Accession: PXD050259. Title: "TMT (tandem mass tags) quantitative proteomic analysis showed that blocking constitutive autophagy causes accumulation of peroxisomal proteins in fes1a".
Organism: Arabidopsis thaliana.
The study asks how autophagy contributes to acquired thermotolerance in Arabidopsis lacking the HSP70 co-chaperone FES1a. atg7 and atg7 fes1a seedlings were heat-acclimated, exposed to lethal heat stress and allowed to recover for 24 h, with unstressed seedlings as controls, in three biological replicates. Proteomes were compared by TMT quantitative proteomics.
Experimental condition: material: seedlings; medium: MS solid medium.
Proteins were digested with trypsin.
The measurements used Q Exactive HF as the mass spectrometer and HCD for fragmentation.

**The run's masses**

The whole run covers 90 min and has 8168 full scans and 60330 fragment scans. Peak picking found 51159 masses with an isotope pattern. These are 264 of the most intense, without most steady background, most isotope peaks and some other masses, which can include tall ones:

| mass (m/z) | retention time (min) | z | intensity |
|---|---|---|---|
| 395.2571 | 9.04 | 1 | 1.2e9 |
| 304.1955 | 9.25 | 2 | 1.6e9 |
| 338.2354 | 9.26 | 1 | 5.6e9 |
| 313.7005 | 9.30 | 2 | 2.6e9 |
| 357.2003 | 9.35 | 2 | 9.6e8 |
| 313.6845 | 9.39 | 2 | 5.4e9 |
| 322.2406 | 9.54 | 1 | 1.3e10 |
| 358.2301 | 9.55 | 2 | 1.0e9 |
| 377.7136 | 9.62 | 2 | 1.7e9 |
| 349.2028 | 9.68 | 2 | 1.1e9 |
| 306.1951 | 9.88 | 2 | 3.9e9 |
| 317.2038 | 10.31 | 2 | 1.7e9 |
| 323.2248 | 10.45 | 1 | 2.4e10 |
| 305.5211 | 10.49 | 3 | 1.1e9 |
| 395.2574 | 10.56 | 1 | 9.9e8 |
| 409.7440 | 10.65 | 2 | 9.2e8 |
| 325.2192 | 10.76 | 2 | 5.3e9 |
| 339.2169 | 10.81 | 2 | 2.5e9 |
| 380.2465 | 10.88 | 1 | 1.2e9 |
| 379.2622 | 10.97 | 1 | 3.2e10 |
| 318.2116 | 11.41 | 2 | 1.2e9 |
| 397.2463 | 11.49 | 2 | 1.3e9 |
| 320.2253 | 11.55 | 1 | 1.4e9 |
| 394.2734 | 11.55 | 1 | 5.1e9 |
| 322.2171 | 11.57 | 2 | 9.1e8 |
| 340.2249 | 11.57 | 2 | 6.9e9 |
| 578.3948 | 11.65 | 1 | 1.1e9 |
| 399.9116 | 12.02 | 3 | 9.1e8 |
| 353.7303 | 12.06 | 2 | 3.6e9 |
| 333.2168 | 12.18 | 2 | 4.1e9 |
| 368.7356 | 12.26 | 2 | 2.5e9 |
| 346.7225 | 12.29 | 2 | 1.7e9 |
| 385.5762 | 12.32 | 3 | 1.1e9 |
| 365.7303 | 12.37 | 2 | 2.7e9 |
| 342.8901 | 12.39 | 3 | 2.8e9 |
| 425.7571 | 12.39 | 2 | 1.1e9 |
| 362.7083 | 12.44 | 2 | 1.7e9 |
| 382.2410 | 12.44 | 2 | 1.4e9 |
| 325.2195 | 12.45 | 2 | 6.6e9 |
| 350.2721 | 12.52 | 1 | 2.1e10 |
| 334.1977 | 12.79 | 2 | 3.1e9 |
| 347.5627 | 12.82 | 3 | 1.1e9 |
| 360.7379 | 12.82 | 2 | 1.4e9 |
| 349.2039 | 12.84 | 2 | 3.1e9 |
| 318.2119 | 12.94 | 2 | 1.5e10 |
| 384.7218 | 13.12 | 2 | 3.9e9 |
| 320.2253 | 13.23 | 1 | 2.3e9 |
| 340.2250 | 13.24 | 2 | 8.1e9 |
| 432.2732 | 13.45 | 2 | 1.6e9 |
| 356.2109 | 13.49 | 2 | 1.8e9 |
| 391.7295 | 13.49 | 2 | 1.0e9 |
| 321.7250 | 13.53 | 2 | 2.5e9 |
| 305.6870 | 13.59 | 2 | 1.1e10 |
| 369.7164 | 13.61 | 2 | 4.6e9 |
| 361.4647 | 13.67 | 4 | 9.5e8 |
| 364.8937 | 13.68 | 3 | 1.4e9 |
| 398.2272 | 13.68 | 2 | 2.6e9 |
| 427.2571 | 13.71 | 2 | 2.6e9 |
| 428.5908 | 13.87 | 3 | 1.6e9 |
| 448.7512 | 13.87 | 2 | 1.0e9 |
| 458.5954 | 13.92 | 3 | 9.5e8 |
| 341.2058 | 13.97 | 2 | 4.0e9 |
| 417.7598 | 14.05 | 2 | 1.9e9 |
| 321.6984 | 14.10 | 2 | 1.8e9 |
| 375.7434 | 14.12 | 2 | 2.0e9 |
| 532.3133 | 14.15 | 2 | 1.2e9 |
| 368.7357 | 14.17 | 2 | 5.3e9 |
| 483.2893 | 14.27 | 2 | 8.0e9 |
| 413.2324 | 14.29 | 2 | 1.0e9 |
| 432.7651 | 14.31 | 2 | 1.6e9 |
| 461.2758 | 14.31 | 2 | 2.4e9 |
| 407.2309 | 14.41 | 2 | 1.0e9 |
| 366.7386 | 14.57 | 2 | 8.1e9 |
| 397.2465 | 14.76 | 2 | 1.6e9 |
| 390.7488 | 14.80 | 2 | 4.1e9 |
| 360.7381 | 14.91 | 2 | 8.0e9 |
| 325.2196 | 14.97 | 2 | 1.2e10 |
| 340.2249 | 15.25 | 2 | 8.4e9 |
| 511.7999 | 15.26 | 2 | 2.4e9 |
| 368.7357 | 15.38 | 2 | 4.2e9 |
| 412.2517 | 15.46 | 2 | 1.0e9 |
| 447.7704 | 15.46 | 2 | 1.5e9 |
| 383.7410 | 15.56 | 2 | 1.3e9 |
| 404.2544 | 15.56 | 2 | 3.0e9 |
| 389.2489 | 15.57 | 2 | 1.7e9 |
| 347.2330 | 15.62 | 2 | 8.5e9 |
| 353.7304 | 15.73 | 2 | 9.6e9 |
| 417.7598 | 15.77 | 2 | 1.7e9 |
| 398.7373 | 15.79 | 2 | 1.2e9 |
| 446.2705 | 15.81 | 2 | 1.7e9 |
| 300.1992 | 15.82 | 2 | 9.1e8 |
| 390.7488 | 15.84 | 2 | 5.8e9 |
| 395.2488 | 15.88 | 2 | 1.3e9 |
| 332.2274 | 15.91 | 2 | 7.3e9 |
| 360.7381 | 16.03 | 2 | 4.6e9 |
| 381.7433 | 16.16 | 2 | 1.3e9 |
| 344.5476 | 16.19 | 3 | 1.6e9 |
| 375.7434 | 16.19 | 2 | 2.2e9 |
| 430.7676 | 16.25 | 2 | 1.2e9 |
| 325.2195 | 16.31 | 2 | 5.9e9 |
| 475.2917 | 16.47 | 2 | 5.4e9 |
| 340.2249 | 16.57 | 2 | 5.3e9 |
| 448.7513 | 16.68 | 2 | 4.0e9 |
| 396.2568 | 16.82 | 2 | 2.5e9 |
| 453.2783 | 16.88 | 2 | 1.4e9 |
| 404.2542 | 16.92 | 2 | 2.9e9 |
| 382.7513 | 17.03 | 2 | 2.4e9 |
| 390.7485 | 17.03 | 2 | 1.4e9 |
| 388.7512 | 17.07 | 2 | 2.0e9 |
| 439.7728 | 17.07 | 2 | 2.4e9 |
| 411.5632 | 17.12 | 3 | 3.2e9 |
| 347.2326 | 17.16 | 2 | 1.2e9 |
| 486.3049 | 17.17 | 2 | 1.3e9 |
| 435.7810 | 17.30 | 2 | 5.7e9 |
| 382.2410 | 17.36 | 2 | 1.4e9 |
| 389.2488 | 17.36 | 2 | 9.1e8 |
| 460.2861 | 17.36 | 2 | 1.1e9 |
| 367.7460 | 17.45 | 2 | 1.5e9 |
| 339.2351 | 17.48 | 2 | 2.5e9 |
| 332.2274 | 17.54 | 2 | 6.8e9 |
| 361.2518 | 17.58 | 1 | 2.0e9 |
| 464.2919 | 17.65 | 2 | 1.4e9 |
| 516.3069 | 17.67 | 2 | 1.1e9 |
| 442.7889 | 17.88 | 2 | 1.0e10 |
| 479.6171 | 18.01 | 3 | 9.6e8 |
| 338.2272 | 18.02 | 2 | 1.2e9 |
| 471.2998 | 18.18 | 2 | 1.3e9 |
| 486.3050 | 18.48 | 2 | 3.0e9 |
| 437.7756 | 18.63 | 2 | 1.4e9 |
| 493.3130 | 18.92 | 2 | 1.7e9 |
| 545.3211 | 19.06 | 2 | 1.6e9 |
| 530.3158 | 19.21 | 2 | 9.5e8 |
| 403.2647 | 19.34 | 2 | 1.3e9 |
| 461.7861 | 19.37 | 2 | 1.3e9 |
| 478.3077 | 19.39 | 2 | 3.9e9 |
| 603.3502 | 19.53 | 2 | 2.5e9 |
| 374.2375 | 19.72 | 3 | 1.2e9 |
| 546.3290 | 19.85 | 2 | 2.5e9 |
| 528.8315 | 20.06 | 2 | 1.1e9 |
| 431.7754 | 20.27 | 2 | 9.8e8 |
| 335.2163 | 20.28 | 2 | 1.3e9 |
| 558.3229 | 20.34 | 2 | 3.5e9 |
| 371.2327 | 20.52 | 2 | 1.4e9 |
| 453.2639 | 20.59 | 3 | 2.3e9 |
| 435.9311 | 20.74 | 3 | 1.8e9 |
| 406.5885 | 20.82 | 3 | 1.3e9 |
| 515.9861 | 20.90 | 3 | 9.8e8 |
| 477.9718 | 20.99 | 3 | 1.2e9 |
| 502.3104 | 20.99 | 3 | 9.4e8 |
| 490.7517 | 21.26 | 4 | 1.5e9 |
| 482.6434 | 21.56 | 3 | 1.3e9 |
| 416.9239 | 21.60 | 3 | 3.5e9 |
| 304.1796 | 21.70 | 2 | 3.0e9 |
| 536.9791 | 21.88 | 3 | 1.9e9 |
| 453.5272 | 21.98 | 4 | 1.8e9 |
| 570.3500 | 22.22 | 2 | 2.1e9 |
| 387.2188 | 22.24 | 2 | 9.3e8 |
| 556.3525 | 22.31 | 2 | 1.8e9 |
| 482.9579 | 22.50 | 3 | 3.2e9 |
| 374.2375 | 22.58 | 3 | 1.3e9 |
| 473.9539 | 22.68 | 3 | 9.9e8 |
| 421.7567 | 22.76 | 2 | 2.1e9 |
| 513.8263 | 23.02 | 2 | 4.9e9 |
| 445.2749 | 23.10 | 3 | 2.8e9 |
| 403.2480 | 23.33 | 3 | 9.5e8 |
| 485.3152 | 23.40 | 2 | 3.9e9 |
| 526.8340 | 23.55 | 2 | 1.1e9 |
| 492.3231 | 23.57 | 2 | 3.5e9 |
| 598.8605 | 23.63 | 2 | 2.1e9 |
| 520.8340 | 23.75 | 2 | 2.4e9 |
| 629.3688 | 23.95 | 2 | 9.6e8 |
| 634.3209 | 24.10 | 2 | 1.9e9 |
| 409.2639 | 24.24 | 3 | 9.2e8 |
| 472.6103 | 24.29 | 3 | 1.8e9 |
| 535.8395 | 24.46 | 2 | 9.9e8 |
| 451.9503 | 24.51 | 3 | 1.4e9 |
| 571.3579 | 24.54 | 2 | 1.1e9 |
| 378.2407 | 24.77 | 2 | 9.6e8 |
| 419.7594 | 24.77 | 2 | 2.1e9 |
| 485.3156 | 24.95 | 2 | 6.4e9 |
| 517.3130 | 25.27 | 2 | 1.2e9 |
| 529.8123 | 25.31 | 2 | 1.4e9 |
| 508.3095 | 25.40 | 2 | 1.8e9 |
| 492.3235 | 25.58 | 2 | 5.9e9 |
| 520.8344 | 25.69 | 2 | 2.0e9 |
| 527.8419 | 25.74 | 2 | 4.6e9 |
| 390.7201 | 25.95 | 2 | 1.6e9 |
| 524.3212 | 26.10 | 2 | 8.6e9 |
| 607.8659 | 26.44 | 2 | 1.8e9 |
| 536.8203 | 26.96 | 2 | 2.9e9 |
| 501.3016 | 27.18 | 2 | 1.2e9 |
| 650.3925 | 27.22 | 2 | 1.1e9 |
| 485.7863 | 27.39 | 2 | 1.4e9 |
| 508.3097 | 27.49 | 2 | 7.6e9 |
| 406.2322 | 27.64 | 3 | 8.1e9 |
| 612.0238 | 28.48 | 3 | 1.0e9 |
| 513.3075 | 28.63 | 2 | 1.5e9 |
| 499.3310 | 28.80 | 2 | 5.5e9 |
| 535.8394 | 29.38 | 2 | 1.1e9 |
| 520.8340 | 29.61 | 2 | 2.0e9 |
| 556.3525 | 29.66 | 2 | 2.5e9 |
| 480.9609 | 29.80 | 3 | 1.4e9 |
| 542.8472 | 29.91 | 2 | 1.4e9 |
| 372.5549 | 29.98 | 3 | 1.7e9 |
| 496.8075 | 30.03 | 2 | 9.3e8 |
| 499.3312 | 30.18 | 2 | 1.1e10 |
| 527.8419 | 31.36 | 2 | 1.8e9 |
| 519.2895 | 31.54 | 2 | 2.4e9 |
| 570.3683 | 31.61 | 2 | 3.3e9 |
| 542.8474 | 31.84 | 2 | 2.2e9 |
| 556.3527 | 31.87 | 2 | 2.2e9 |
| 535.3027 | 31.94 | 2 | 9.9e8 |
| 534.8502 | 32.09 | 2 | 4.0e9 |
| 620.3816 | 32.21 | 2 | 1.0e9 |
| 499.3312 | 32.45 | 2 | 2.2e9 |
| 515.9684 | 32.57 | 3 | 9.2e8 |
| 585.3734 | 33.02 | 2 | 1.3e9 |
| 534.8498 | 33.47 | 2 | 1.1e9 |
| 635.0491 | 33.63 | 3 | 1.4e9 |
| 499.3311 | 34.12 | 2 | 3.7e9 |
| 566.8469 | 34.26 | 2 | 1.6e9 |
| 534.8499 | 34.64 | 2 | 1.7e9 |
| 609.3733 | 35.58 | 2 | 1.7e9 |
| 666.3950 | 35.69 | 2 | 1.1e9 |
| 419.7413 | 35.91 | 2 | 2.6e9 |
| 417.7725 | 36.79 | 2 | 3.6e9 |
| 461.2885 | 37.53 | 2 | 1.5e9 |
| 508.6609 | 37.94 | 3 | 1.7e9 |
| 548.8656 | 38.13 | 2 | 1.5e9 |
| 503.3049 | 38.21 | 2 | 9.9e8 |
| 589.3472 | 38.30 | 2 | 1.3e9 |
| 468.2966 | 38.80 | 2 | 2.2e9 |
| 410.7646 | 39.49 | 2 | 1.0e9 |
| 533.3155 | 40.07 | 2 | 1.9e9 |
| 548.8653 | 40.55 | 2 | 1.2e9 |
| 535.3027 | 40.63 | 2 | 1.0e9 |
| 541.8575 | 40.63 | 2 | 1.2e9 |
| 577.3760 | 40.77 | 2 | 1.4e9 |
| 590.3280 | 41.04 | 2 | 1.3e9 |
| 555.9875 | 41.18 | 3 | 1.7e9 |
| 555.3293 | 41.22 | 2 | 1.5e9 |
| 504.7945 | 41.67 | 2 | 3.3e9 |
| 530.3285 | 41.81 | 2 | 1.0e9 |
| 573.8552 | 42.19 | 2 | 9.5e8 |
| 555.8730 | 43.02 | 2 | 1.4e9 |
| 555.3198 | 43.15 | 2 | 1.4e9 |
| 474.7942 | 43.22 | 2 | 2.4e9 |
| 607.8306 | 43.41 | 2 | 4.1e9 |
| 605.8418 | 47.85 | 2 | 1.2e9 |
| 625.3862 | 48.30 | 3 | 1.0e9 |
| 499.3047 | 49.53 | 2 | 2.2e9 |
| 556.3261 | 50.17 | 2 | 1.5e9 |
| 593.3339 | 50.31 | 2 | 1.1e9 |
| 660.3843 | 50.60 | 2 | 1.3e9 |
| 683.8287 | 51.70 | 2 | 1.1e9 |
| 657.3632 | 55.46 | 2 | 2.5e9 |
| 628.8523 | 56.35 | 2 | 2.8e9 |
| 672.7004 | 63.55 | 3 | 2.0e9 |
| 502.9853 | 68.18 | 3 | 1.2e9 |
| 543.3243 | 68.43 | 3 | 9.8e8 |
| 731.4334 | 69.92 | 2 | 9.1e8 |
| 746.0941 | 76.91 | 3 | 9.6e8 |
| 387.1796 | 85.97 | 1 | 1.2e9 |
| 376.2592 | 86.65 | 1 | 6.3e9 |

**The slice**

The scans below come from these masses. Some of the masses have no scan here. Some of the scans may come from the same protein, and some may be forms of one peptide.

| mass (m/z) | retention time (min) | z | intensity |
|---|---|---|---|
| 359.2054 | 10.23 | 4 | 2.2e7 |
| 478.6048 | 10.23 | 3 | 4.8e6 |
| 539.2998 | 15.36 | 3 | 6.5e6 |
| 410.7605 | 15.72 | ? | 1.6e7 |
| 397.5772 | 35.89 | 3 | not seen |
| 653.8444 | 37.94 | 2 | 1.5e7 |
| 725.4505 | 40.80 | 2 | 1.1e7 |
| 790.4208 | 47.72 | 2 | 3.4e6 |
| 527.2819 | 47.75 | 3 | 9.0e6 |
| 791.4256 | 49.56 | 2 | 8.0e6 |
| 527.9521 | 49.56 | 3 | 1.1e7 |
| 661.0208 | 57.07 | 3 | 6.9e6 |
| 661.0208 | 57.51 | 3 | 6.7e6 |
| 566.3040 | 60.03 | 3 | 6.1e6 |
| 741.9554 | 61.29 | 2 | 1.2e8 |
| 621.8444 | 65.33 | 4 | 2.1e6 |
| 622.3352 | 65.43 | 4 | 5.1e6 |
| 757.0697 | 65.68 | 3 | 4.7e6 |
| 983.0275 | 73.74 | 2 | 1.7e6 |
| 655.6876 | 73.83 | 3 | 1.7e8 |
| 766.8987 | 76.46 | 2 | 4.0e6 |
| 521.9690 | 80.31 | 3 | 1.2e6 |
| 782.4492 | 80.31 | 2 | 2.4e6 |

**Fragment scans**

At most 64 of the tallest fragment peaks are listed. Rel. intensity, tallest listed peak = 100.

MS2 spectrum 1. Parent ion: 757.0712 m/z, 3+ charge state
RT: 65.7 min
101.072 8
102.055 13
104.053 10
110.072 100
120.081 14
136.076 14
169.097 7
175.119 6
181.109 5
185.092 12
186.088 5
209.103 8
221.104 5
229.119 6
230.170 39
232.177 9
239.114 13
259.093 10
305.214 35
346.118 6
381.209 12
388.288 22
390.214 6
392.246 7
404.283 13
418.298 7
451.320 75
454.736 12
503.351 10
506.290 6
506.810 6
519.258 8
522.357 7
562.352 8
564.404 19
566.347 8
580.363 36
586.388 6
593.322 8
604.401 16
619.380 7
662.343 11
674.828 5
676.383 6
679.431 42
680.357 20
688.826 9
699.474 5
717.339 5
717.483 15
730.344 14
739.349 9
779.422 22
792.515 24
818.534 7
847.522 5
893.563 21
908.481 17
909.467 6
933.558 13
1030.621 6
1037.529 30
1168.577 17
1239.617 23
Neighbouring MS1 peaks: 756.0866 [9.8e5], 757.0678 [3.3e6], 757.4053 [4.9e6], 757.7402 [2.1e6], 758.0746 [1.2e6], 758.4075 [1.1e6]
Ions assigned:
- y1 +K[+304.2071], 451.32
- y2 +E, 580.36
- y3 +V, 679.43
- y4 +I, 792.52
- y5 +T, 893.56
- y6 +H, 1030.62
- b1 +[+304.2071]-S, 392.25
- b2 +N, 506.29
- b3 +S, 593.32
- b4 +S, 680.36
- b5 +V, 779.42
- b10(2+), 688.83
- b11(2+) +T, 739.35
- y2-H2O, 562.35
- y6-H2O(2+), 506.81
- b4-H2O, 662.34
- b11-H2O(2+), 730.34
- internal AH-CO, 181.11
- internal AH, 209.10
- internal HT-H2O, 221.10
- internal VE, 229.12
- internal HT, 239.11
- internal EE, 259.09
- immonium E, 102.06
- immonium M, 104.05
- immonium H, 110.07
- tag ion, 305.21
Candidate peptides: {"[+304.2071]-SNSSVEEMAHTIVEK[+304.2071]": 0.99}
Source protein: NADPH-dependent pterin aldehyde reductase (At1g10310, Q9SY73)

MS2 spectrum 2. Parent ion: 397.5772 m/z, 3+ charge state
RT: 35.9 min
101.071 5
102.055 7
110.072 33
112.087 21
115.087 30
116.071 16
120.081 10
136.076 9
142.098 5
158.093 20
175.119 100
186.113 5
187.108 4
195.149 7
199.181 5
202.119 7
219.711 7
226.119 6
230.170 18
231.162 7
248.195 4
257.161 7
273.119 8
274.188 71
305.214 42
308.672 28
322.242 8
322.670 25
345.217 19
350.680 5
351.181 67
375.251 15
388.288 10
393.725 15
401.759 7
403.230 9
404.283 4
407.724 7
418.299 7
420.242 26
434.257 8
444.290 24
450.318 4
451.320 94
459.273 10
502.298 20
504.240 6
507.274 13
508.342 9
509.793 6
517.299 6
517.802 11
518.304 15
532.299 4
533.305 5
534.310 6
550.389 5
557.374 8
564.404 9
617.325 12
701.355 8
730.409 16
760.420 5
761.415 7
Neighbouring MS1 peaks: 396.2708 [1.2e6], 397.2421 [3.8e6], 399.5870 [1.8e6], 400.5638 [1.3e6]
Ions assigned:
- y1 +R, 175.12
- y2 +V, 274.19
- y4 +DD, 504.24
- y5 +I, 617.33
- y6 +L, 730.41
- b1(2+) +[+304.2071]-R, 231.16
- b4(2+) +LID, 401.76
- b5(2+) +D, 459.27
- y1-NH3, 158.09
- y2-NH3, 257.16
- b2-NH3, 557.37
- immonium R-NH3, 112.09
- tag ion, 305.21
Candidate peptides: {"[+304.2071]-RLIDDVR": 0.70, "[+304.2071]-RLDVIDR": 0.15}
The fragments do not clearly separate these candidates.

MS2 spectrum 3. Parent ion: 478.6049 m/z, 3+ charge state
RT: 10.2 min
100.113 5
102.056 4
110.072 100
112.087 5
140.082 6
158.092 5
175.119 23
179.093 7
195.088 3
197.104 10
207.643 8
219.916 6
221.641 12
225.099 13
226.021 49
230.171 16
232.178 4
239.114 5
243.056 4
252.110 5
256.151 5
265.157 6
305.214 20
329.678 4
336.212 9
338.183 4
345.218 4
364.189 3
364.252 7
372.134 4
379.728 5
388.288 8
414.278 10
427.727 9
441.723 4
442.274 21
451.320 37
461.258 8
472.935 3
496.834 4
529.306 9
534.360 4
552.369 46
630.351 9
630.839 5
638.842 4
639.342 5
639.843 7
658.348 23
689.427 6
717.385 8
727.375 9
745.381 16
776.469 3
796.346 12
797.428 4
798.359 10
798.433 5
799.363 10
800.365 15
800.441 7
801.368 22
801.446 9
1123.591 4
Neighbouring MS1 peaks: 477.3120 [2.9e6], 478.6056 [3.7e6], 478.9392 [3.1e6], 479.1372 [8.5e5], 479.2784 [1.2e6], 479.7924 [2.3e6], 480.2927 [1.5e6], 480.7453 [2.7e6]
Ions assigned:
- y1 +K[+304.2071], 451.32
- y2 +T, 552.37
- y3 +H, 689.43
- y3(2+), 345.22
- b1 +[+304.2071]-H, 442.27
- b1(2+), 221.64
- b2 +S, 529.31
- b2(2+), 265.16
- b3 +E, 658.35
- b3(2+), 329.68
- b4 +S, 745.38
- b5(2+) +H, 441.72
- y2-H2O, 534.36
- y3-H2O(2+), 336.21
- y4-H2O(2+), 379.73
- b2-H2O(2+), 256.15
- b4-H2O, 727.38
- b4-H2O(2+), 364.19
- a1, 414.28
- a3, 630.35
- a4, 717.39
- internal SH-CO, 197.10
- internal SH, 225.10
- internal HT, 239.11
- immonium E, 102.06
- immonium H, 110.07
- tag ion, 305.21
Candidate peptides: {"[+304.2071]-HSESHTK[+304.2071]": 0.99}
Source protein: inositol oxygenase (AT9943_LOCUS1245, A0A7G2DT51)

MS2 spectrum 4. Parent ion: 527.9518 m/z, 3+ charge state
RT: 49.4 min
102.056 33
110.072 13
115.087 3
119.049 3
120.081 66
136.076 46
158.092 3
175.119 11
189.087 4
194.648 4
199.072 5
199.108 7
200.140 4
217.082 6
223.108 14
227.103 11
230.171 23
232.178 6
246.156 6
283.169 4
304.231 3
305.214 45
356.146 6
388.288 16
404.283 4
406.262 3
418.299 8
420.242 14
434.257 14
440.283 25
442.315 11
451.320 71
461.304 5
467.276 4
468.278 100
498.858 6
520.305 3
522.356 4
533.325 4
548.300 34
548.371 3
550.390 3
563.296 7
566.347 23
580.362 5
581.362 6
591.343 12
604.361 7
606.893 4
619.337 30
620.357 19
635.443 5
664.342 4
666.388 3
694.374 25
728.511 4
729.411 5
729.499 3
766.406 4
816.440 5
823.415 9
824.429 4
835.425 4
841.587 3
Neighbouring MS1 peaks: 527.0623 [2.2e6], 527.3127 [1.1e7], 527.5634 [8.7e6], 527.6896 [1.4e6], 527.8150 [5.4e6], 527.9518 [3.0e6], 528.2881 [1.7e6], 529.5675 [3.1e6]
Ions assigned:
- y1 +K[+304.2071], 451.32
- y2 +D, 566.35
- y3 +Y, 729.41
- y4 +S, 816.44
- b1 +[+304.2071]-E, 434.26
- b2 +N, 548.30
- b3 +A, 619.34
- b4 +F, 766.41
- b5-H2O, 835.43
- a1, 406.26
- a2, 520.31
- a3, 591.34
- immonium E, 102.06
- immonium F, 120.08
- immonium Y, 136.08
- tag ion, 305.21
Candidate peptides: {"[+304.2071]-ENAFSYDK[+304.2071]": 0.99}
Source protein: Cytochrome P450 97B3, chloroplastic (CYP97B3, O23365)

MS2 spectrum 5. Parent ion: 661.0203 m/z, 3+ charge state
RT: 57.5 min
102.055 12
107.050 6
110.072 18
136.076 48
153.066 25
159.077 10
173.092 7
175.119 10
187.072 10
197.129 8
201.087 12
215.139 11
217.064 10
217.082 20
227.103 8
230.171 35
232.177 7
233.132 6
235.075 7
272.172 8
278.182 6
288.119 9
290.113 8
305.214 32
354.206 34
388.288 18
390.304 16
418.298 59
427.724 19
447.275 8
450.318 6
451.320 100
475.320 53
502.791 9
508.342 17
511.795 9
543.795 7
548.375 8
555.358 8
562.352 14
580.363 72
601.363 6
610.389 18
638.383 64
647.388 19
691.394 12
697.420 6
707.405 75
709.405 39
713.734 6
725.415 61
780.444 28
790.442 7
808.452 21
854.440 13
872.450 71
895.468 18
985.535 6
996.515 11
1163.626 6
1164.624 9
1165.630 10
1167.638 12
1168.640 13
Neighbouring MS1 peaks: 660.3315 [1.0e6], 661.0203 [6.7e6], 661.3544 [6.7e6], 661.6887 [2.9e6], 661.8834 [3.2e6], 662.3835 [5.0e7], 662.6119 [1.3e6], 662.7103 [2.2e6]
Ions assigned:
- y1 +K[+304.2071], 451.32
- y2 +E, 580.36
- y3 +E, 709.41
- y4 +A, 780.44
- y5 +D, 895.47
- y6 +T, 996.52
- b1 +[+304.2071]-I, 418.30
- b2 +G, 475.32
- b3 +Y, 638.38
- b4 +S, 725.42
- b5 +M[+15.9949], 872.45
- b6 +I, 985.54
- y2-H2O, 562.35
- y3-H2O, 691.39
- b4-H2O, 707.41
- b5-CH4SO, 808.45
- b5-H2O, 854.44
- a1, 390.30
- a3, 610.39
- a4, 697.42
- internal DA-CO, 159.08
- internal AE-CO, 173.09
- internal DA, 187.07
- internal IT-H2O, 197.13
- internal AE, 201.09
- internal IT, 215.14
- internal SM[+15.9949]-H2O, 217.06
- internal TD, 217.08
- internal SM[+15.9949], 235.08
- internal TDA, 288.12
- immonium E, 102.06
- immonium Y, 136.08
- tag ion, 305.21
Candidate peptides: {"[+304.2071]-IGYSM[+15.9949]ITDAEEK[+304.2071]": 0.99}
Source protein: Cysteine synthase, chloroplastic/chromoplastic (OASB, P47999)

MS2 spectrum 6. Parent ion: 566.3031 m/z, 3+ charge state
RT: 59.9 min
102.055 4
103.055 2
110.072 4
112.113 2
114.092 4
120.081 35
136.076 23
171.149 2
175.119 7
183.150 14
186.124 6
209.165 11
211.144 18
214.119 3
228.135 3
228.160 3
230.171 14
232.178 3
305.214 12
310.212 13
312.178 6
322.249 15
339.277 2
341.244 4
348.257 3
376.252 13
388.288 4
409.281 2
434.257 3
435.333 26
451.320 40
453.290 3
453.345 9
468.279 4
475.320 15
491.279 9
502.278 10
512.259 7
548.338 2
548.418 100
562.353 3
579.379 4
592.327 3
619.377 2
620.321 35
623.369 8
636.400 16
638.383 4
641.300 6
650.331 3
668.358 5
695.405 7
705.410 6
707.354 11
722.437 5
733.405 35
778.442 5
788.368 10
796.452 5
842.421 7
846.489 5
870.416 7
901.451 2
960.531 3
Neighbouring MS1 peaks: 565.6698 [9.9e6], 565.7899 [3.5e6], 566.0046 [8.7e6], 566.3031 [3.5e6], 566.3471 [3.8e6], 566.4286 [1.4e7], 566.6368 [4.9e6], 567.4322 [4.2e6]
Ions assigned:
- y1 +R, 175.12
- y2 +H, 312.18
- y4 +AE, 512.26
- y5 +E, 641.30
- y6 +F, 788.37
- y7 +L, 901.45
- b1 +[+304.2071]-A, 376.25
- b2 +V, 475.32
- b3 +Y, 638.38
- b4 +G, 695.41
- b5 +T, 796.45
- b5-H2O, 778.44
- a1, 348.26
- immonium E, 102.06
- immonium H, 110.07
- immonium F, 120.08
- immonium Y, 136.08
- tag ion, 305.21
Candidate peptides: {"[+304.2071]-AVYGTLFEAEHR": 0.99}
Source protein: Cytochrome P450 97B3, chloroplastic (CYP97B3, O23365)

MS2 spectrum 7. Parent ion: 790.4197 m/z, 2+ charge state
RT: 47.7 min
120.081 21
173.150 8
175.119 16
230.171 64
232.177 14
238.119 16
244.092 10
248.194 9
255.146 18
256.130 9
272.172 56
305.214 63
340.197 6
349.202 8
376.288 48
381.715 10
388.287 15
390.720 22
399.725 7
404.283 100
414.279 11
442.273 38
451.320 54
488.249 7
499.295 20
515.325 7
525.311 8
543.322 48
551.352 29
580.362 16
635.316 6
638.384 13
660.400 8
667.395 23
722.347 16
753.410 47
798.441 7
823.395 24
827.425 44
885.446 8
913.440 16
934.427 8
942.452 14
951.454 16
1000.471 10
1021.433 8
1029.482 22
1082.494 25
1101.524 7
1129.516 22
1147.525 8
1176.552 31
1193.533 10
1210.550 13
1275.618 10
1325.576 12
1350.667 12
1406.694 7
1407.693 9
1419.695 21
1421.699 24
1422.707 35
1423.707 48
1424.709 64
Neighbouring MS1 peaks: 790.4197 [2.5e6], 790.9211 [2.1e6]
Ions assigned:
- y1 +K[+304.2071], 451.32
- y2 +E, 580.36
- y3 +S, 667.40
- y4 +C[+57.0215], 827.43
- y5 +D, 942.45
- y6 +S, 1029.48
- y7 +F, 1176.55
- b1 +[+304.2071]-V, 404.28
- b2 +F, 551.35
- b3 +S, 638.38
- b4 +D, 753.41
- b5 +C[+57.0215], 913.44
- b6 +S, 1000.47
- b7 +E, 1129.52
- a1, 376.29
- a5, 885.45
- a7, 1101.52
- immonium F, 120.08
- tag ion, 305.21
Candidate peptides: {"[+304.2071]-VFSDC[+57.0215]SEK[+304.2071]": 0.99}
Source protein: Cytochrome P450 97B3, chloroplastic (CYP97B3, O23365)

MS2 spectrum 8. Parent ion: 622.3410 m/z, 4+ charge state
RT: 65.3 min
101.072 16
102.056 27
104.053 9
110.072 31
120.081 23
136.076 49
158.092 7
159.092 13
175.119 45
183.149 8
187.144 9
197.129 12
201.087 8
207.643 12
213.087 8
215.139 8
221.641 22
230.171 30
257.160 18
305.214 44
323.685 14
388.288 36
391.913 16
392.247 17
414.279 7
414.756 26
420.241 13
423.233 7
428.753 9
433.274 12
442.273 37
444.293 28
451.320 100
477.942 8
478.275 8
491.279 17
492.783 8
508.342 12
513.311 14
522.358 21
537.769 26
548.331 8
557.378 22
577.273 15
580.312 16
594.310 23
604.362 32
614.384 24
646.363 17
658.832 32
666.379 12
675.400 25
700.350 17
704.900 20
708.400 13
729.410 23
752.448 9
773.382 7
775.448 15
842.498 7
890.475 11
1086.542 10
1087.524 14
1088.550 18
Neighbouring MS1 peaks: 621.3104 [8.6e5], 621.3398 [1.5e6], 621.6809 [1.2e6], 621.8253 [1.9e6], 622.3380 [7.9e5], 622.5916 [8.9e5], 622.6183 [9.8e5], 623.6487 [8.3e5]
Ions assigned:
- y1 +R, 175.12
- y4 +GIV, 444.29
- y5 +L, 557.38
- y7 +SM, 775.45
- y8 +D, 890.48
- b1 +[+304.2071]-H, 442.27
- b1(2+), 221.64
- b2 +A, 513.31
- b2(2+), 257.16
- b5(3+) +LK[+304.2071]D, 391.91
- b7(3+) +EE, 477.94
- y1-NH3, 158.09
- a1, 414.28
- immonium E, 102.06
- immonium M, 104.05
- immonium H, 110.07
- immonium Y, 136.08
- tag ion, 305.21
- b5(3+)+i, 392.25
- b7(3+)+i, 478.28
Candidate peptides: {"[+304.2071]-HALK[+304.2071]DEEYDSMLGIVR at M+2": 0.99}
Source protein: Gamma carbonic anhydrase 1, mitochondrial (GAMMACA1, Q9FWR5)

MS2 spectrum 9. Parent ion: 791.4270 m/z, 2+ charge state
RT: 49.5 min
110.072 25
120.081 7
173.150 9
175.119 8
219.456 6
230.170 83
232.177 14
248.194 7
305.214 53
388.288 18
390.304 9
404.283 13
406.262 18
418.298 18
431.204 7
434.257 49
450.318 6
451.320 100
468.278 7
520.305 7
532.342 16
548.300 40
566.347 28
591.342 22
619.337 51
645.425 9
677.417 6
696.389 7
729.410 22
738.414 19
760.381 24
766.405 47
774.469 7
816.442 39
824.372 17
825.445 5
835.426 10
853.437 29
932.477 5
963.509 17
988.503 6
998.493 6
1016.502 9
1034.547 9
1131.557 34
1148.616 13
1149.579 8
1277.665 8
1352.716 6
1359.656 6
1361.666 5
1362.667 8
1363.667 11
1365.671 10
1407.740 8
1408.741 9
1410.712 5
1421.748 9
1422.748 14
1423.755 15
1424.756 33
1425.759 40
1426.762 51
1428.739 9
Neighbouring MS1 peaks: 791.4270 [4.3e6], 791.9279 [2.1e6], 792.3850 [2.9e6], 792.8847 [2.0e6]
Same neutral mass as scan 4, at another charge and at about the same time. Shared peaks include scan 4's b1, b2, b3, b4, y1, y2, y3 and y4.
Ions assigned:
- y1 +K[+304.2071], 451.32
- y2 +D, 566.35
- y3 +Y, 729.41
- y4 +S, 816.44
- y5 +F, 963.51
- y6 +A, 1034.55
- b1 +[+304.2071]-E, 434.26
- b2 +N, 548.30
- b3 +A, 619.34
- b4 +F, 766.41
- b5 +S, 853.44
- b6 +Y, 1016.50
- y7-NH3, 1131.56
- b5-H2O, 835.43
- b6-H2O, 998.49
- a1, 406.26
- a2, 520.31
- a3, 591.34
- a4, 738.41
- a5, 825.45
- a6, 988.50
- immonium F, 120.08
- tag ion, 305.21
Candidate peptides: {"[+304.2071]-ENAFSYDK[+304.2071]": 0.99}
Source protein: Cytochrome P450 97B3, chloroplastic (CYP97B3, O23365)

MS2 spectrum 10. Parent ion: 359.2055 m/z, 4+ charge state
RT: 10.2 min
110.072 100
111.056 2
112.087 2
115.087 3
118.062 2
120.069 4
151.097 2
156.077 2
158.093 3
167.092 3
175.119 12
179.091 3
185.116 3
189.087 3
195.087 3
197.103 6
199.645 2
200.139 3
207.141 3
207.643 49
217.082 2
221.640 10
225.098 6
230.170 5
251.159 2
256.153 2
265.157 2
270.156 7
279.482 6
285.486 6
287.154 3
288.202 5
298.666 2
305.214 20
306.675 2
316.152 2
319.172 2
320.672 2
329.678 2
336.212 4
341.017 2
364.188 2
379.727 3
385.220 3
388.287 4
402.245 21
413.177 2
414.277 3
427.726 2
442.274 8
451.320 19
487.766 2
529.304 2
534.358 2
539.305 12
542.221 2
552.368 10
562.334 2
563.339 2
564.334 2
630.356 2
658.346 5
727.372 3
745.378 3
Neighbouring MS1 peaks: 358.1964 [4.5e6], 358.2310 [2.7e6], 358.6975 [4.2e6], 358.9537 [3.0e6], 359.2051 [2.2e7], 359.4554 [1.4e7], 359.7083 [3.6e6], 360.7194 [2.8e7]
The same neutral mass as scan 3, at another charge and at about the same time. Recurring here: that scan's b1(2+), b2, b2(2+), b3, b3(2+), b4, y1 and y2.
Ions assigned:
- y1 +K[+304.2071], 451.32
- y2 +T, 552.37
- b1 +[+304.2071]-H, 442.27
- b1(2+), 221.64
- b2 +S, 529.30
- b2(2+), 265.16
- b3 +E, 658.35
- b3(2+), 329.68
- b4 +S, 745.38
- y2-H2O, 534.36
- y3-H2O(2+), 336.21
- y4-H2O(2+), 379.73
- y6-H2O(2+), 487.77
- b2-H2O(2+), 256.15
- b3-H2O(2+), 320.67
- b4-H2O, 727.37
- b4-H2O(2+), 364.19
- a1, 414.28
- a3, 630.36
- internal SE-CO, 189.09
- internal SH-CO, 197.10
- internal SE, 217.08
- internal SH, 225.10
- immonium H, 110.07
- tag ion, 305.21
Candidate peptides: {"[+304.2071]-HSESHTK[+304.2071]": 0.99}
Source protein: inositol oxygenase (AT9943_LOCUS1245, A0A7G2DT51)

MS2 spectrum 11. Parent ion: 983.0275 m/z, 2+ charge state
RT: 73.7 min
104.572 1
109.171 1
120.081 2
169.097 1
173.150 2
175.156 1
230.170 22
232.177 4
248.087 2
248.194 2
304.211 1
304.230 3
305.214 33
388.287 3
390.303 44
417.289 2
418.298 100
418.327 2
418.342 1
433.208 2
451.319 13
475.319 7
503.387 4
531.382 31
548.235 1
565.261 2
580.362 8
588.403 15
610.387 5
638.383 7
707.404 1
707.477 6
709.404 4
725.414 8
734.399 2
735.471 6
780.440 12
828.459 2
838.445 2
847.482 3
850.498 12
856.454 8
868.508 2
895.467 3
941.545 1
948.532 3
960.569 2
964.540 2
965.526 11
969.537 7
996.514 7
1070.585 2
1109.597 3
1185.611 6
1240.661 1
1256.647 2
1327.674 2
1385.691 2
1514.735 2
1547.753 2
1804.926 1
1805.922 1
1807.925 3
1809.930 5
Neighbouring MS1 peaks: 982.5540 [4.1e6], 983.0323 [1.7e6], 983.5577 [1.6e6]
Against scan 5, this peptide measures about 16.00 Da lighter. Recurring here: that scan's b3, b4, y1, y2, y3, y4, y5 and y6. Shifted by that mass: scan 5's b5 to 856.45, b6 to 969.54.
Ions assigned:
- y1 +K[+304.2071], 451.32
- y2 +E, 580.36
- y3 +E, 709.40
- y4 +A, 780.44
- y5 +D, 895.47
- y6 +T, 996.51
- y7 +I, 1109.60
- y9 +SM, 1327.67
- y11 +GY, 1547.75
- b1 +[+304.2071]-I, 418.30
- b2 +G, 475.32
- b3 +Y, 638.38
- b4 +S, 725.41
- b5 +M, 856.45
- b6 +I, 969.54
- b7 +T, 1070.59
- b8 +D, 1185.61
- b9 +A, 1256.65
- b10 +E, 1385.69
- b11 +E, 1514.74
- b4-H2O, 707.40
- b5-H2O, 838.45
- a1, 390.30
- a3, 610.39
- a5, 828.46
- a6, 941.55
- internal SMIT, 433.21
- tag ion, 305.21
Candidate peptides: {"[+304.2071]-IGYSMITDAEEK[+304.2071]": 0.99}
Source protein: Cysteine synthase, chloroplastic/chromoplastic (OASB, P47999)

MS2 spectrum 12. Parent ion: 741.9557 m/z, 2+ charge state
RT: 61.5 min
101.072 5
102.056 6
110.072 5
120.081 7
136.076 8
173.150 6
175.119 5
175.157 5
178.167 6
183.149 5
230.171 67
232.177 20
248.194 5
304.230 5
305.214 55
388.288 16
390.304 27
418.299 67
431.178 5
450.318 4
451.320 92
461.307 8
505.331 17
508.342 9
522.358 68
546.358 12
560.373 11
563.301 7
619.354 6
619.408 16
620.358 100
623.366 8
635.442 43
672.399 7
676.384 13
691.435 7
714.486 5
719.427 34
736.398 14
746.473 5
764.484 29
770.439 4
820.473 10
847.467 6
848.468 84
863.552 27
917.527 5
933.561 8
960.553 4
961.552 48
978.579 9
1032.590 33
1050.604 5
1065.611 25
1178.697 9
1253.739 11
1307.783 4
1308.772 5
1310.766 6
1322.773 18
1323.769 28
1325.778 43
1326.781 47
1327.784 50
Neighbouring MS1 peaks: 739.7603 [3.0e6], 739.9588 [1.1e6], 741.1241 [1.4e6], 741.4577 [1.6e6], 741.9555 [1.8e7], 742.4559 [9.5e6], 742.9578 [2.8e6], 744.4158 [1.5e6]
Ions assigned:
- y1 +K[+304.2071], 451.32
- y2 +A, 522.36
- y3 +L, 635.44
- y5 +DL, 863.55
- y6 +D, 978.58
- b2 +[+304.2071]-SL, 505.33
- b3 +D, 620.36
- b5 +DL, 848.47
- b6 +L, 961.55
- b7 +A, 1032.59
- a5, 820.47
- a6, 933.56
- tag ion, 305.21
Candidate peptides: {"[+304.2071]-SLDDLLAK[+304.2071]": 0.65, "[+304.2071]-LSDDLLAK[+304.2071]": 0.20}
These differ by one swap of neighbours.
Source protein: inositol oxygenase (AT9943_LOCUS1245, A0A7G2DT51), if the peptide is right

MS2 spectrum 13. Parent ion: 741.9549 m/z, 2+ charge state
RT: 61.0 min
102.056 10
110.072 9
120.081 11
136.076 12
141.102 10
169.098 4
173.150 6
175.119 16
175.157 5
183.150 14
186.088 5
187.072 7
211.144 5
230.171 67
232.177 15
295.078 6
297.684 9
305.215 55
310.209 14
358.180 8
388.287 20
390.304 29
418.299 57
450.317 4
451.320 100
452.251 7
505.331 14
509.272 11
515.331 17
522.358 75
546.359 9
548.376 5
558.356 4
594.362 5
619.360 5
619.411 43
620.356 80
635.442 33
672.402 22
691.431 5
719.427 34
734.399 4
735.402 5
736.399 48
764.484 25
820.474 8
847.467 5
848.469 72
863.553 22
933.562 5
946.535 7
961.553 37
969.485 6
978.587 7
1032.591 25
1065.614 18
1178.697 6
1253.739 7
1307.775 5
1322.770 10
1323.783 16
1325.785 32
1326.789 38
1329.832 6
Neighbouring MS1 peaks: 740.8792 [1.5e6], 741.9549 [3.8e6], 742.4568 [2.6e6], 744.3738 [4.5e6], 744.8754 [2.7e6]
Ions assigned:
- y1 +K[+304.2071], 451.32
- y2 +A, 522.36
- y3 +L, 635.44
- y5 +DL, 863.55
- y6 +D, 978.59
- b2 +[+304.2071]-SL, 505.33
- b3 +D, 620.36
- b5 +DL, 848.47
- b6 +L, 961.55
- b7 +A, 1032.59
- a5, 820.47
- a6, 933.56
- tag ion, 305.22
Candidate peptides: {"[+304.2071]-SLDDLLAK[+304.2071]": 0.65, "[+304.2071]-LSDDLLAK[+304.2071]": 0.25}
These differ by one swap of neighbours.
Source protein: inositol oxygenase (AT9943_LOCUS1245, A0A7G2DT51), if the peptide is right

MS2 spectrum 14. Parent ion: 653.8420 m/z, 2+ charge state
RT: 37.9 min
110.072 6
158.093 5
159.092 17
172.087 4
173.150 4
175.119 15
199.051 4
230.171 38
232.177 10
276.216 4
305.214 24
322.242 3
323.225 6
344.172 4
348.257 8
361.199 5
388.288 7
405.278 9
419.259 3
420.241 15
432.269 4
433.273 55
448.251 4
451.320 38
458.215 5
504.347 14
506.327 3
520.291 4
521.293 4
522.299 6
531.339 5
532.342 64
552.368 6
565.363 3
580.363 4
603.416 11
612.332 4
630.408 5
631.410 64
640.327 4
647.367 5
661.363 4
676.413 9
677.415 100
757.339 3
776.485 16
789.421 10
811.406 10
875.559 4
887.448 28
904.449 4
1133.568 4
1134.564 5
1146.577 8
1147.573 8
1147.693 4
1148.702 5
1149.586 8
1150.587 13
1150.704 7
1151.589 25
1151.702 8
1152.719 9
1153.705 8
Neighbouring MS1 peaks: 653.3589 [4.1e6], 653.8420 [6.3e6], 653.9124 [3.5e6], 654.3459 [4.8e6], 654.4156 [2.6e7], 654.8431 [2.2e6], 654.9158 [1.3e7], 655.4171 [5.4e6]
Ions assigned:
- y1 +R, 175.12
- y2 +W, 361.20
- y7, 887.45
- b1 +[+304.2071]-D, 420.24
- b3 +IN, 647.37
- y1-NH3, 158.09
- y2-NH3, 344.17
- y3-NH3, 458.22
- y6-NH3, 757.34
- immonium W, 159.09
- tag ion, 305.21
Candidate peptides: {"[+304.2071]-DINQGNWR": 0.90}
Source protein: 3-hydroxyisobutyryl-CoA hydrolase 1 (CHY1, Q9LKJ1)

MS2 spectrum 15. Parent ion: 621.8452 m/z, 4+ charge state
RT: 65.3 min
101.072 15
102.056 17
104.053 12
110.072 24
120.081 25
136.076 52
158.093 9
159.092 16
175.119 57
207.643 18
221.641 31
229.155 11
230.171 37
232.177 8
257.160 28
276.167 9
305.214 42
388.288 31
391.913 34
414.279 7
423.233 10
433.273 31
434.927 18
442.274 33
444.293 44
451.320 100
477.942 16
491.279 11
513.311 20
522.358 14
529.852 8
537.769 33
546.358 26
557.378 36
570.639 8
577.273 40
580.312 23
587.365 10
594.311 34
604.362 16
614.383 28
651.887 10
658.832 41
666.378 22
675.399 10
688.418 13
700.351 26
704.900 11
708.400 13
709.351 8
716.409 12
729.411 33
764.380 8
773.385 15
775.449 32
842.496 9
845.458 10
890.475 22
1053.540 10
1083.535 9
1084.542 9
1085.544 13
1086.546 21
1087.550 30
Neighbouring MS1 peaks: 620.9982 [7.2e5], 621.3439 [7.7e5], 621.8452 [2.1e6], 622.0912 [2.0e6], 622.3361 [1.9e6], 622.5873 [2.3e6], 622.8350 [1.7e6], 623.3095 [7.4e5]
Ions assigned:
- y1 +R, 175.12
- y4 +GIV, 444.29
- y5 +L, 557.38
- y6 +M, 688.42
- y7 +S, 775.45
- y8 +D, 890.48
- y9 +Y, 1053.54
- b1 +[+304.2071]-H, 442.27
- b1(2+), 221.64
- b2 +A, 513.31
- b2(2+), 257.16
- b4(2+) +LK[+304.2071], 529.85
- b5(2+) +D, 587.37
- b5(3+), 391.91
- b6(2+) +E, 651.89
- b6(3+), 434.93
- b7(2+) +E, 716.41
- b7(3+), 477.94
- b9(3+) +YD, 570.64
- y1-NH3, 158.09
- a1, 414.28
- immonium E, 102.06
- immonium M, 104.05
- immonium H, 110.07
- immonium Y, 136.08
- tag ion, 305.21
Candidate peptides: {"[+304.2071]-HALK[+304.2071]DEEYDSMLGIVR": 0.90}
Source protein: Gamma carbonic anhydrase 1, mitochondrial (GAMMACA1, Q9FWR5)

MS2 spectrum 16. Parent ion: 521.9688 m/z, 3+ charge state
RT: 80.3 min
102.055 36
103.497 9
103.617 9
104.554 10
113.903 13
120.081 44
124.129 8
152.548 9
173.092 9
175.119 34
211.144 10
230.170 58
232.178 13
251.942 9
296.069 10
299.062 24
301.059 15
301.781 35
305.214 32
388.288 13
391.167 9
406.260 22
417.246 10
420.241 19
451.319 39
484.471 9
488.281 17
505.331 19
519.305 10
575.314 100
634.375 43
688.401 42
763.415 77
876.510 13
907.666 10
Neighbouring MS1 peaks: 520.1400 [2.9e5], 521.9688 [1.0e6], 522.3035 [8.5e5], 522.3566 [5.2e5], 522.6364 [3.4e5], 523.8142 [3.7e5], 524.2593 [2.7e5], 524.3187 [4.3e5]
Ions assigned:
- y1 +R, 175.12
- y3 +LE, 417.25
- y4 +A, 488.28
- y5 +S, 575.31
- y6 +I, 688.40
- b1 +[+304.2071]-T, 406.26
- b2 +V, 505.33
- b3 +E, 634.38
- b4 +E, 763.42
- b5 +I, 876.51
- immonium E, 102.06
- tag ion, 305.21
Candidate peptides: {"[+304.2071]-TVEEIISALER": 0.99}
Source protein: 3-hydroxyisobutyryl-CoA hydrolase 1 (CHY1, Q9LKJ1)

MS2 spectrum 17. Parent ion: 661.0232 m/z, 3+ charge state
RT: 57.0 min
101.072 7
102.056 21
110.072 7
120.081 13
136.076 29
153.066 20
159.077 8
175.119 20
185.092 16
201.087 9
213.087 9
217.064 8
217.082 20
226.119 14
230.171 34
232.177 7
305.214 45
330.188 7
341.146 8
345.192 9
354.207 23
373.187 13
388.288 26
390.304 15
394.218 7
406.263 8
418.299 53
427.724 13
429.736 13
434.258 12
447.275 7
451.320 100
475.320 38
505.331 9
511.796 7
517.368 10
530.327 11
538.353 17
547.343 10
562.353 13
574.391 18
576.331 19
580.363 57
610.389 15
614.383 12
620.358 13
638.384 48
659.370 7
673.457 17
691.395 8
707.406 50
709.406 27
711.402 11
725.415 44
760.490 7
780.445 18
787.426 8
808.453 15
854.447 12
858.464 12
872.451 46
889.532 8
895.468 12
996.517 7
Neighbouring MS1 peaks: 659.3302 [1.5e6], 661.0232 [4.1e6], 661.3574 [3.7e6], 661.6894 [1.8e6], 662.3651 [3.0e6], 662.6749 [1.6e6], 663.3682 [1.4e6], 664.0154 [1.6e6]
The same precursor as scan 5. The peaks in common include scan 5's b4, b5, y1, y2, y3, y4, y5 and y6.
Ions assigned:
- y1 +K[+304.2071], 451.32
- y2 +E, 580.36
- y3 +E, 709.41
- y4 +A, 780.45
- y5 +D, 895.47
- y6 +T, 996.52
- b1 +[+304.2071]-I, 418.30
- b2 +G, 475.32
- b3 +Y, 638.38
- b4 +S, 725.42
- b5 +M[+15.9949], 872.45
- y2-H2O, 562.35
- y3-H2O, 691.40
- b4-H2O, 707.41
- b5-CH4SO, 808.45
- b5-H2O, 854.45
- a1, 390.30
- a3, 610.39
- internal AE, 201.09
- internal TD, 217.08
- immonium E, 102.06
- immonium Y, 136.08
- tag ion, 305.21
Candidate peptides: {"[+304.2071]-IGYSM[+15.9949]ITDAEEK[+304.2071]": 0.99}
Source protein: Cysteine synthase, chloroplastic/chromoplastic (OASB, P47999)

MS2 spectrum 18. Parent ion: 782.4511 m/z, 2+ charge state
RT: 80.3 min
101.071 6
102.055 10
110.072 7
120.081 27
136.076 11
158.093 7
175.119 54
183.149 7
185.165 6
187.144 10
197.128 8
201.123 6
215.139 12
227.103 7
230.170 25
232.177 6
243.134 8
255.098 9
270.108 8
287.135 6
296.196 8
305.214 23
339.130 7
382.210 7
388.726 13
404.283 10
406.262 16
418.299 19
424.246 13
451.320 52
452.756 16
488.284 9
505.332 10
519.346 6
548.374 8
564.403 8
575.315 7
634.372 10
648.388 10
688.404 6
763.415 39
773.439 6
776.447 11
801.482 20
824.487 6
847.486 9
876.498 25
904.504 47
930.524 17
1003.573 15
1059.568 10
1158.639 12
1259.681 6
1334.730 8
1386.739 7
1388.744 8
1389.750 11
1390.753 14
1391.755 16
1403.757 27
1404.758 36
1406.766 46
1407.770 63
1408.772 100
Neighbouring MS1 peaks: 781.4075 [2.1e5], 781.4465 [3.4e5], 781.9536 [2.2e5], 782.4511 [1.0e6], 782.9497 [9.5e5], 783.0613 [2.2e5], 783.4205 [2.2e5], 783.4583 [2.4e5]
The same neutral mass as scan 16, at another charge and at about the same time. Recurring here: scan 16's b2, b3, b4, b5, y1, y4, y5 and y6.
Ions assigned:
- y1 +R, 175.12
- y4 +ALE, 488.28
- y5 +S, 575.32
- y6 +I, 688.40
- y7 +I, 801.48
- y8 +E, 930.52
- y9 +E, 1059.57
- y10 +V, 1158.64
- b1 +[+304.2071]-T, 406.26
- b2 +V, 505.33
- b3 +E, 634.37
- b4 +E, 763.42
- b5 +I, 876.50
- y1-NH3, 158.09
- y2-NH3, 287.14
- precursor-H2O(2+), 773.44
- immonium E, 102.06
- tag ion, 305.21
Candidate peptides: {"[+304.2071]-TVEEIISALER": 0.99}
Source protein: 3-hydroxyisobutyryl-CoA hydrolase 1 (CHY1, Q9LKJ1)

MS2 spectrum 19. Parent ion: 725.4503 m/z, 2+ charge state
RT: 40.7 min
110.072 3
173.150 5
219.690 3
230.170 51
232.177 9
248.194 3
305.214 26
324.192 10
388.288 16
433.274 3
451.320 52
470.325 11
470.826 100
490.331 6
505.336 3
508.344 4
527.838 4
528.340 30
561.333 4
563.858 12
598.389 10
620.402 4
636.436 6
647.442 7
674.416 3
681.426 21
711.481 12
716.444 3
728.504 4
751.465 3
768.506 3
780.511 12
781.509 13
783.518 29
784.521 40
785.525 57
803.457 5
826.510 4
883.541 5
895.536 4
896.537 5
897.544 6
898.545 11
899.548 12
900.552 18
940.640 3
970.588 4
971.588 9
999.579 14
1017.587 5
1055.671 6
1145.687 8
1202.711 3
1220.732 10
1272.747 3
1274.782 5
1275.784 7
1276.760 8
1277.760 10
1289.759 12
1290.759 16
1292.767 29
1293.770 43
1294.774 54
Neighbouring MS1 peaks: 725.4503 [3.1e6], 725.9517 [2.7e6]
Ions assigned: nothing assigned
Candidate peptides: no reliable match

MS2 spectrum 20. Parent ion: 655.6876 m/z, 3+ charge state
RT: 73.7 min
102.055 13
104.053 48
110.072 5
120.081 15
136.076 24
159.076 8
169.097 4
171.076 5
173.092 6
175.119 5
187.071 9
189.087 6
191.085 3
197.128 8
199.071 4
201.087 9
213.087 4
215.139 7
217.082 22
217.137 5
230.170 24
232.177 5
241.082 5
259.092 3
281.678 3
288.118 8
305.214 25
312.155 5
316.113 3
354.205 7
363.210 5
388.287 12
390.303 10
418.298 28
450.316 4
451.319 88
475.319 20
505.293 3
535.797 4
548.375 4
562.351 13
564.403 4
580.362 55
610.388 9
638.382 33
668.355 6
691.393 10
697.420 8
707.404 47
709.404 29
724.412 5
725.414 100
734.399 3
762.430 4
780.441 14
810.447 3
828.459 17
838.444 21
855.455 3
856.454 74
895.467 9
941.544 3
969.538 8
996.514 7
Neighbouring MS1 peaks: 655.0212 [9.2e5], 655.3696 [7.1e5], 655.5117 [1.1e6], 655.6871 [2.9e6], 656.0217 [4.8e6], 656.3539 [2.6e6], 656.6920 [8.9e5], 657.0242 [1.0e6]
Same neutral mass as scan 11, in a different charge state and at about the same time. Shared peaks include that scan's b5, b6, y1, y2, y3, y4, y5 and y6.
Ions assigned:
- y1 +K[+304.2071], 451.32
- y2 +E, 580.36
- y3 +E, 709.40
- y4 +A, 780.44
- y5 +D, 895.47
- y6 +T, 996.51
- b1 +[+304.2071]-I, 418.30
- b2 +G, 475.32
- b3 +Y, 638.38
- b4 +S, 725.41
- b5 +M, 856.45
- b6 +I, 969.54
- y2-H2O, 562.35
- y2-H2O(2+), 281.68
- y3-H2O, 691.39
- y4-H2O, 762.43
- b4-H2O, 707.40
- b5-H2O, 838.44
- a1, 390.30
- a3, 610.39
- a4, 697.42
- a5, 828.46
- a6, 941.54
- internal DA-CO, 159.08
- internal AE-CO, 173.09
- internal DA, 187.07
- internal TD-CO, 189.09
- internal IT-H2O, 197.13
- internal TD-H2O, 199.07
- internal AE, 201.09
- internal IT, 215.14
- internal TD, 217.08
- internal EE-H2O, 241.08
- internal EE, 259.09
- internal TDA, 288.12
- internal DAE, 316.11
- immonium E, 102.06
- immonium M, 104.05
- immonium Y, 136.08
- tag ion, 305.21
Candidate peptides: {"[+304.2071]-IGYSMITDAEEK[+304.2071]": 0.99}
Source protein: Cysteine synthase, chloroplastic/chromoplastic (OASB, P47999)

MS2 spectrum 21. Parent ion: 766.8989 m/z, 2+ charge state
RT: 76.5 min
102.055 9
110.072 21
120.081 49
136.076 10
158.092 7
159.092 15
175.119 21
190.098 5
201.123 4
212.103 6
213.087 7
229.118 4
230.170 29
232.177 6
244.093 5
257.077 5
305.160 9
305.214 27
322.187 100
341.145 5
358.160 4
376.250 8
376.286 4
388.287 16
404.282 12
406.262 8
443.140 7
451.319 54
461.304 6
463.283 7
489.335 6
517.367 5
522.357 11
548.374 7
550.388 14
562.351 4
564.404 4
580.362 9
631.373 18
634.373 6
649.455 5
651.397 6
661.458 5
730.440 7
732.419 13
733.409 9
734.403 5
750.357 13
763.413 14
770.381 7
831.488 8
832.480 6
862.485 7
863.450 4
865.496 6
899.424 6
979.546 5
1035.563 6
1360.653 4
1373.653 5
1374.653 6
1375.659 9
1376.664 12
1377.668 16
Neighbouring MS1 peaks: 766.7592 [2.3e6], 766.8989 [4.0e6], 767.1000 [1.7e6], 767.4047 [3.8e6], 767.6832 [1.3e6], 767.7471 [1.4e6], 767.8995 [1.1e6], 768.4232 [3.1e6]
Ions assigned:
- y1 +R, 175.12
- y2 +F, 322.19
- y6, 770.38
- y7 +E, 899.42
- b1 +[+304.2071]-T, 406.26
- b3 +VE, 634.37
- b4 +E, 763.41
- b5 +V, 862.49
- y1-NH3, 158.09
- y2-NH3, 305.16
- internal VEE, 358.16
- immonium E, 102.06
- immonium F, 120.08
- tag ion, 305.21
Candidate peptides: {"[+304.2071]-TVEEVFSDFR": 0.99}
Source protein: inositol oxygenase (AT9943_LOCUS1245, A0A7G2DT51) (or a close relative)

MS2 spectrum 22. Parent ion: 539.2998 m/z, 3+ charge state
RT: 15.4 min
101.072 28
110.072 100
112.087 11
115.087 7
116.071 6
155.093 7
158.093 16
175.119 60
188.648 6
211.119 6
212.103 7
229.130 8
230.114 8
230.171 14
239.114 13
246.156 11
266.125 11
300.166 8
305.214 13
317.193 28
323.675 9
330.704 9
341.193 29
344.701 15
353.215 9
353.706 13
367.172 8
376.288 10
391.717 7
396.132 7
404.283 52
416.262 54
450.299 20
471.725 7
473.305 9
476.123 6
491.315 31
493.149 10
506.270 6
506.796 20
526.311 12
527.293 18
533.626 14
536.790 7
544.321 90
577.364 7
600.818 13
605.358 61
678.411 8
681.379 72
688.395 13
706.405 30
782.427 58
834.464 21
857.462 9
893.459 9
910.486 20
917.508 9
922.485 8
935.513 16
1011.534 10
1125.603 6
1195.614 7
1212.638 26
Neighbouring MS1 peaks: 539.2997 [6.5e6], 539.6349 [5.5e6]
Ions assigned:
- y1 +R, 175.12
- y2 +A, 246.16
- y3 +A, 317.19
- y4 +V, 416.26
- y5 +Q, 544.32
- y6 +H, 681.38
- y6(2+), 341.19
- y7 +T, 782.43
- y7(2+), 391.72
- y8 +Q, 910.49
- y9 +T, 1011.53
- y9(2+), 506.27
- b1 +[+304.2071]-V, 404.28
- b2 +S, 491.32
- b3 +N, 605.36
- b4 +T, 706.41
- b5 +Q, 834.46
- b6 +T, 935.51
- b7(2+) +H, 536.79
- b8(2+) +Q, 600.82
- y1-NH3, 158.09
- y2-NH3, 229.13
- y3-NH3, 300.17
- y5-NH3, 527.29
- y8-NH3, 893.46
- b2-H2O, 473.31
- b4-H2O, 688.40
- b6-H2O, 917.51
- a1, 376.29
- a3, 577.36
- a4, 678.41
- precursor-NH3(3+), 533.63
- internal TH-CO, 211.12
- internal TQ-H2O, 212.10
- internal TQ, 230.11
- internal TH, 239.11
- internal HQ, 266.13
- internal QTH, 367.17
- immonium Q, 101.07
- immonium H, 110.07
- immonium R-NH3, 112.09
- tag ion, 305.21
Candidate peptides: {"[+304.2071]-VSNTQTHQVAAR": 0.99}
Source protein: Pre-mRNA-splicing factor (At3g49601, B3H6J5)

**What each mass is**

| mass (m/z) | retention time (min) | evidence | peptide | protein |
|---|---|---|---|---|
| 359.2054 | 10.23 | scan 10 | [+304.2071]-HSESHTK[+304.2071] | inositol oxygenase (A0A7G2DT51) |
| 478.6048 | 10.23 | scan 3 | [+304.2071]-HSESHTK[+304.2071] | inositol oxygenase (A0A7G2DT51) |
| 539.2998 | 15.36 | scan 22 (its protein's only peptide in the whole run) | [+304.2071]-VSNTQTHQVAAR | Pre-mRNA-splicing factor (B3H6J5) (rests on one peptide) |
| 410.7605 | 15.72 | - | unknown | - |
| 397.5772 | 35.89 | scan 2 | [+304.2071]-RLIDDVR (uncertain) | - |
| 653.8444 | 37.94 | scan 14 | [+304.2071]-DINQGNWR | CHY1 |
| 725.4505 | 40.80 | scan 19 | unknown | - |
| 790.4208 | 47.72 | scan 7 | [+304.2071]-VFSDC[+57.0215]SEK[+304.2071] | CYP97B3 |
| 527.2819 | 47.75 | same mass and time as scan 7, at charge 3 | [+304.2071]-VFSDC[+57.0215]SEK[+304.2071] | CYP97B3 |
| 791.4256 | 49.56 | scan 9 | [+304.2071]-ENAFSYDK[+304.2071] | CYP97B3 |
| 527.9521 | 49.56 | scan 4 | [+304.2071]-ENAFSYDK[+304.2071] | CYP97B3 |
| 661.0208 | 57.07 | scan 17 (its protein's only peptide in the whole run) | [+304.2071]-IGYSM[+15.9949]ITDAEEK[+304.2071] | OASB (rests on one peptide) |
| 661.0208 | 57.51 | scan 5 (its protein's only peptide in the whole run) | [+304.2071]-IGYSM[+15.9949]ITDAEEK[+304.2071] | OASB (rests on one peptide) |
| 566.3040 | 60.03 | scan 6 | [+304.2071]-AVYGTLFEAEHR | CYP97B3 |
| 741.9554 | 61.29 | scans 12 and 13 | [+304.2071]-SLDDLLAK[+304.2071] (uncertain) | inositol oxygenase (A0A7G2DT51), if the peptide is right |
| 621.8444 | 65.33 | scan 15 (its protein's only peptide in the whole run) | [+304.2071]-HALK[+304.2071]DEEYDSMLGIVR | GAMMACA1 (rests on one peptide) |
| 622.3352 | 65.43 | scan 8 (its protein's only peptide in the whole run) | [+304.2071]-HALK[+304.2071]DEEYDSMLGIVR at M+2 | GAMMACA1 (rests on one peptide) |
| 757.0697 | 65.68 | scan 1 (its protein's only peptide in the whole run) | [+304.2071]-SNSSVEEMAHTIVEK[+304.2071] | At1g10310 (rests on one peptide) |
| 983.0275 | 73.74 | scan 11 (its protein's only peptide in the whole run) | [+304.2071]-IGYSMITDAEEK[+304.2071] | OASB (rests on one peptide) |
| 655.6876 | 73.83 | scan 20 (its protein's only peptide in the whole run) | [+304.2071]-IGYSMITDAEEK[+304.2071] | OASB (rests on one peptide) |
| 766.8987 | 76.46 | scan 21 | [+304.2071]-TVEEVFSDFR | inositol oxygenase (A0A7G2DT51) (or a close relative) |
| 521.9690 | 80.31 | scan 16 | [+304.2071]-TVEEIISALER | CHY1 |
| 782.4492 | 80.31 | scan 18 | [+304.2071]-TVEEIISALER | CHY1 |

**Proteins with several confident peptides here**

- Scans 3, 10 and 21: 2 peptides of inositol oxygenase (AT9943_LOCUS1245, A0A7G2DT51). These scans cover residues 729-738 and 883-889 of its 970 residues. 1 of the peptides could also come from a close relative. Scans 12 and 13 may belong here too.
- Scans 4, 6, 7 and 9: 3 peptides of Cytochrome P450 97B3, chloroplastic (CYP97B3, O23365). These scans cover residues 138-145, 190-197 and 255-266 of its 580 residues.
- Scans 14, 16 and 18: 2 peptides of 3-hydroxyisobutyryl-CoA hydrolase 1 (CHY1, Q9LKJ1). These scans cover residues 78-85 and 246-256 of its 378 residues.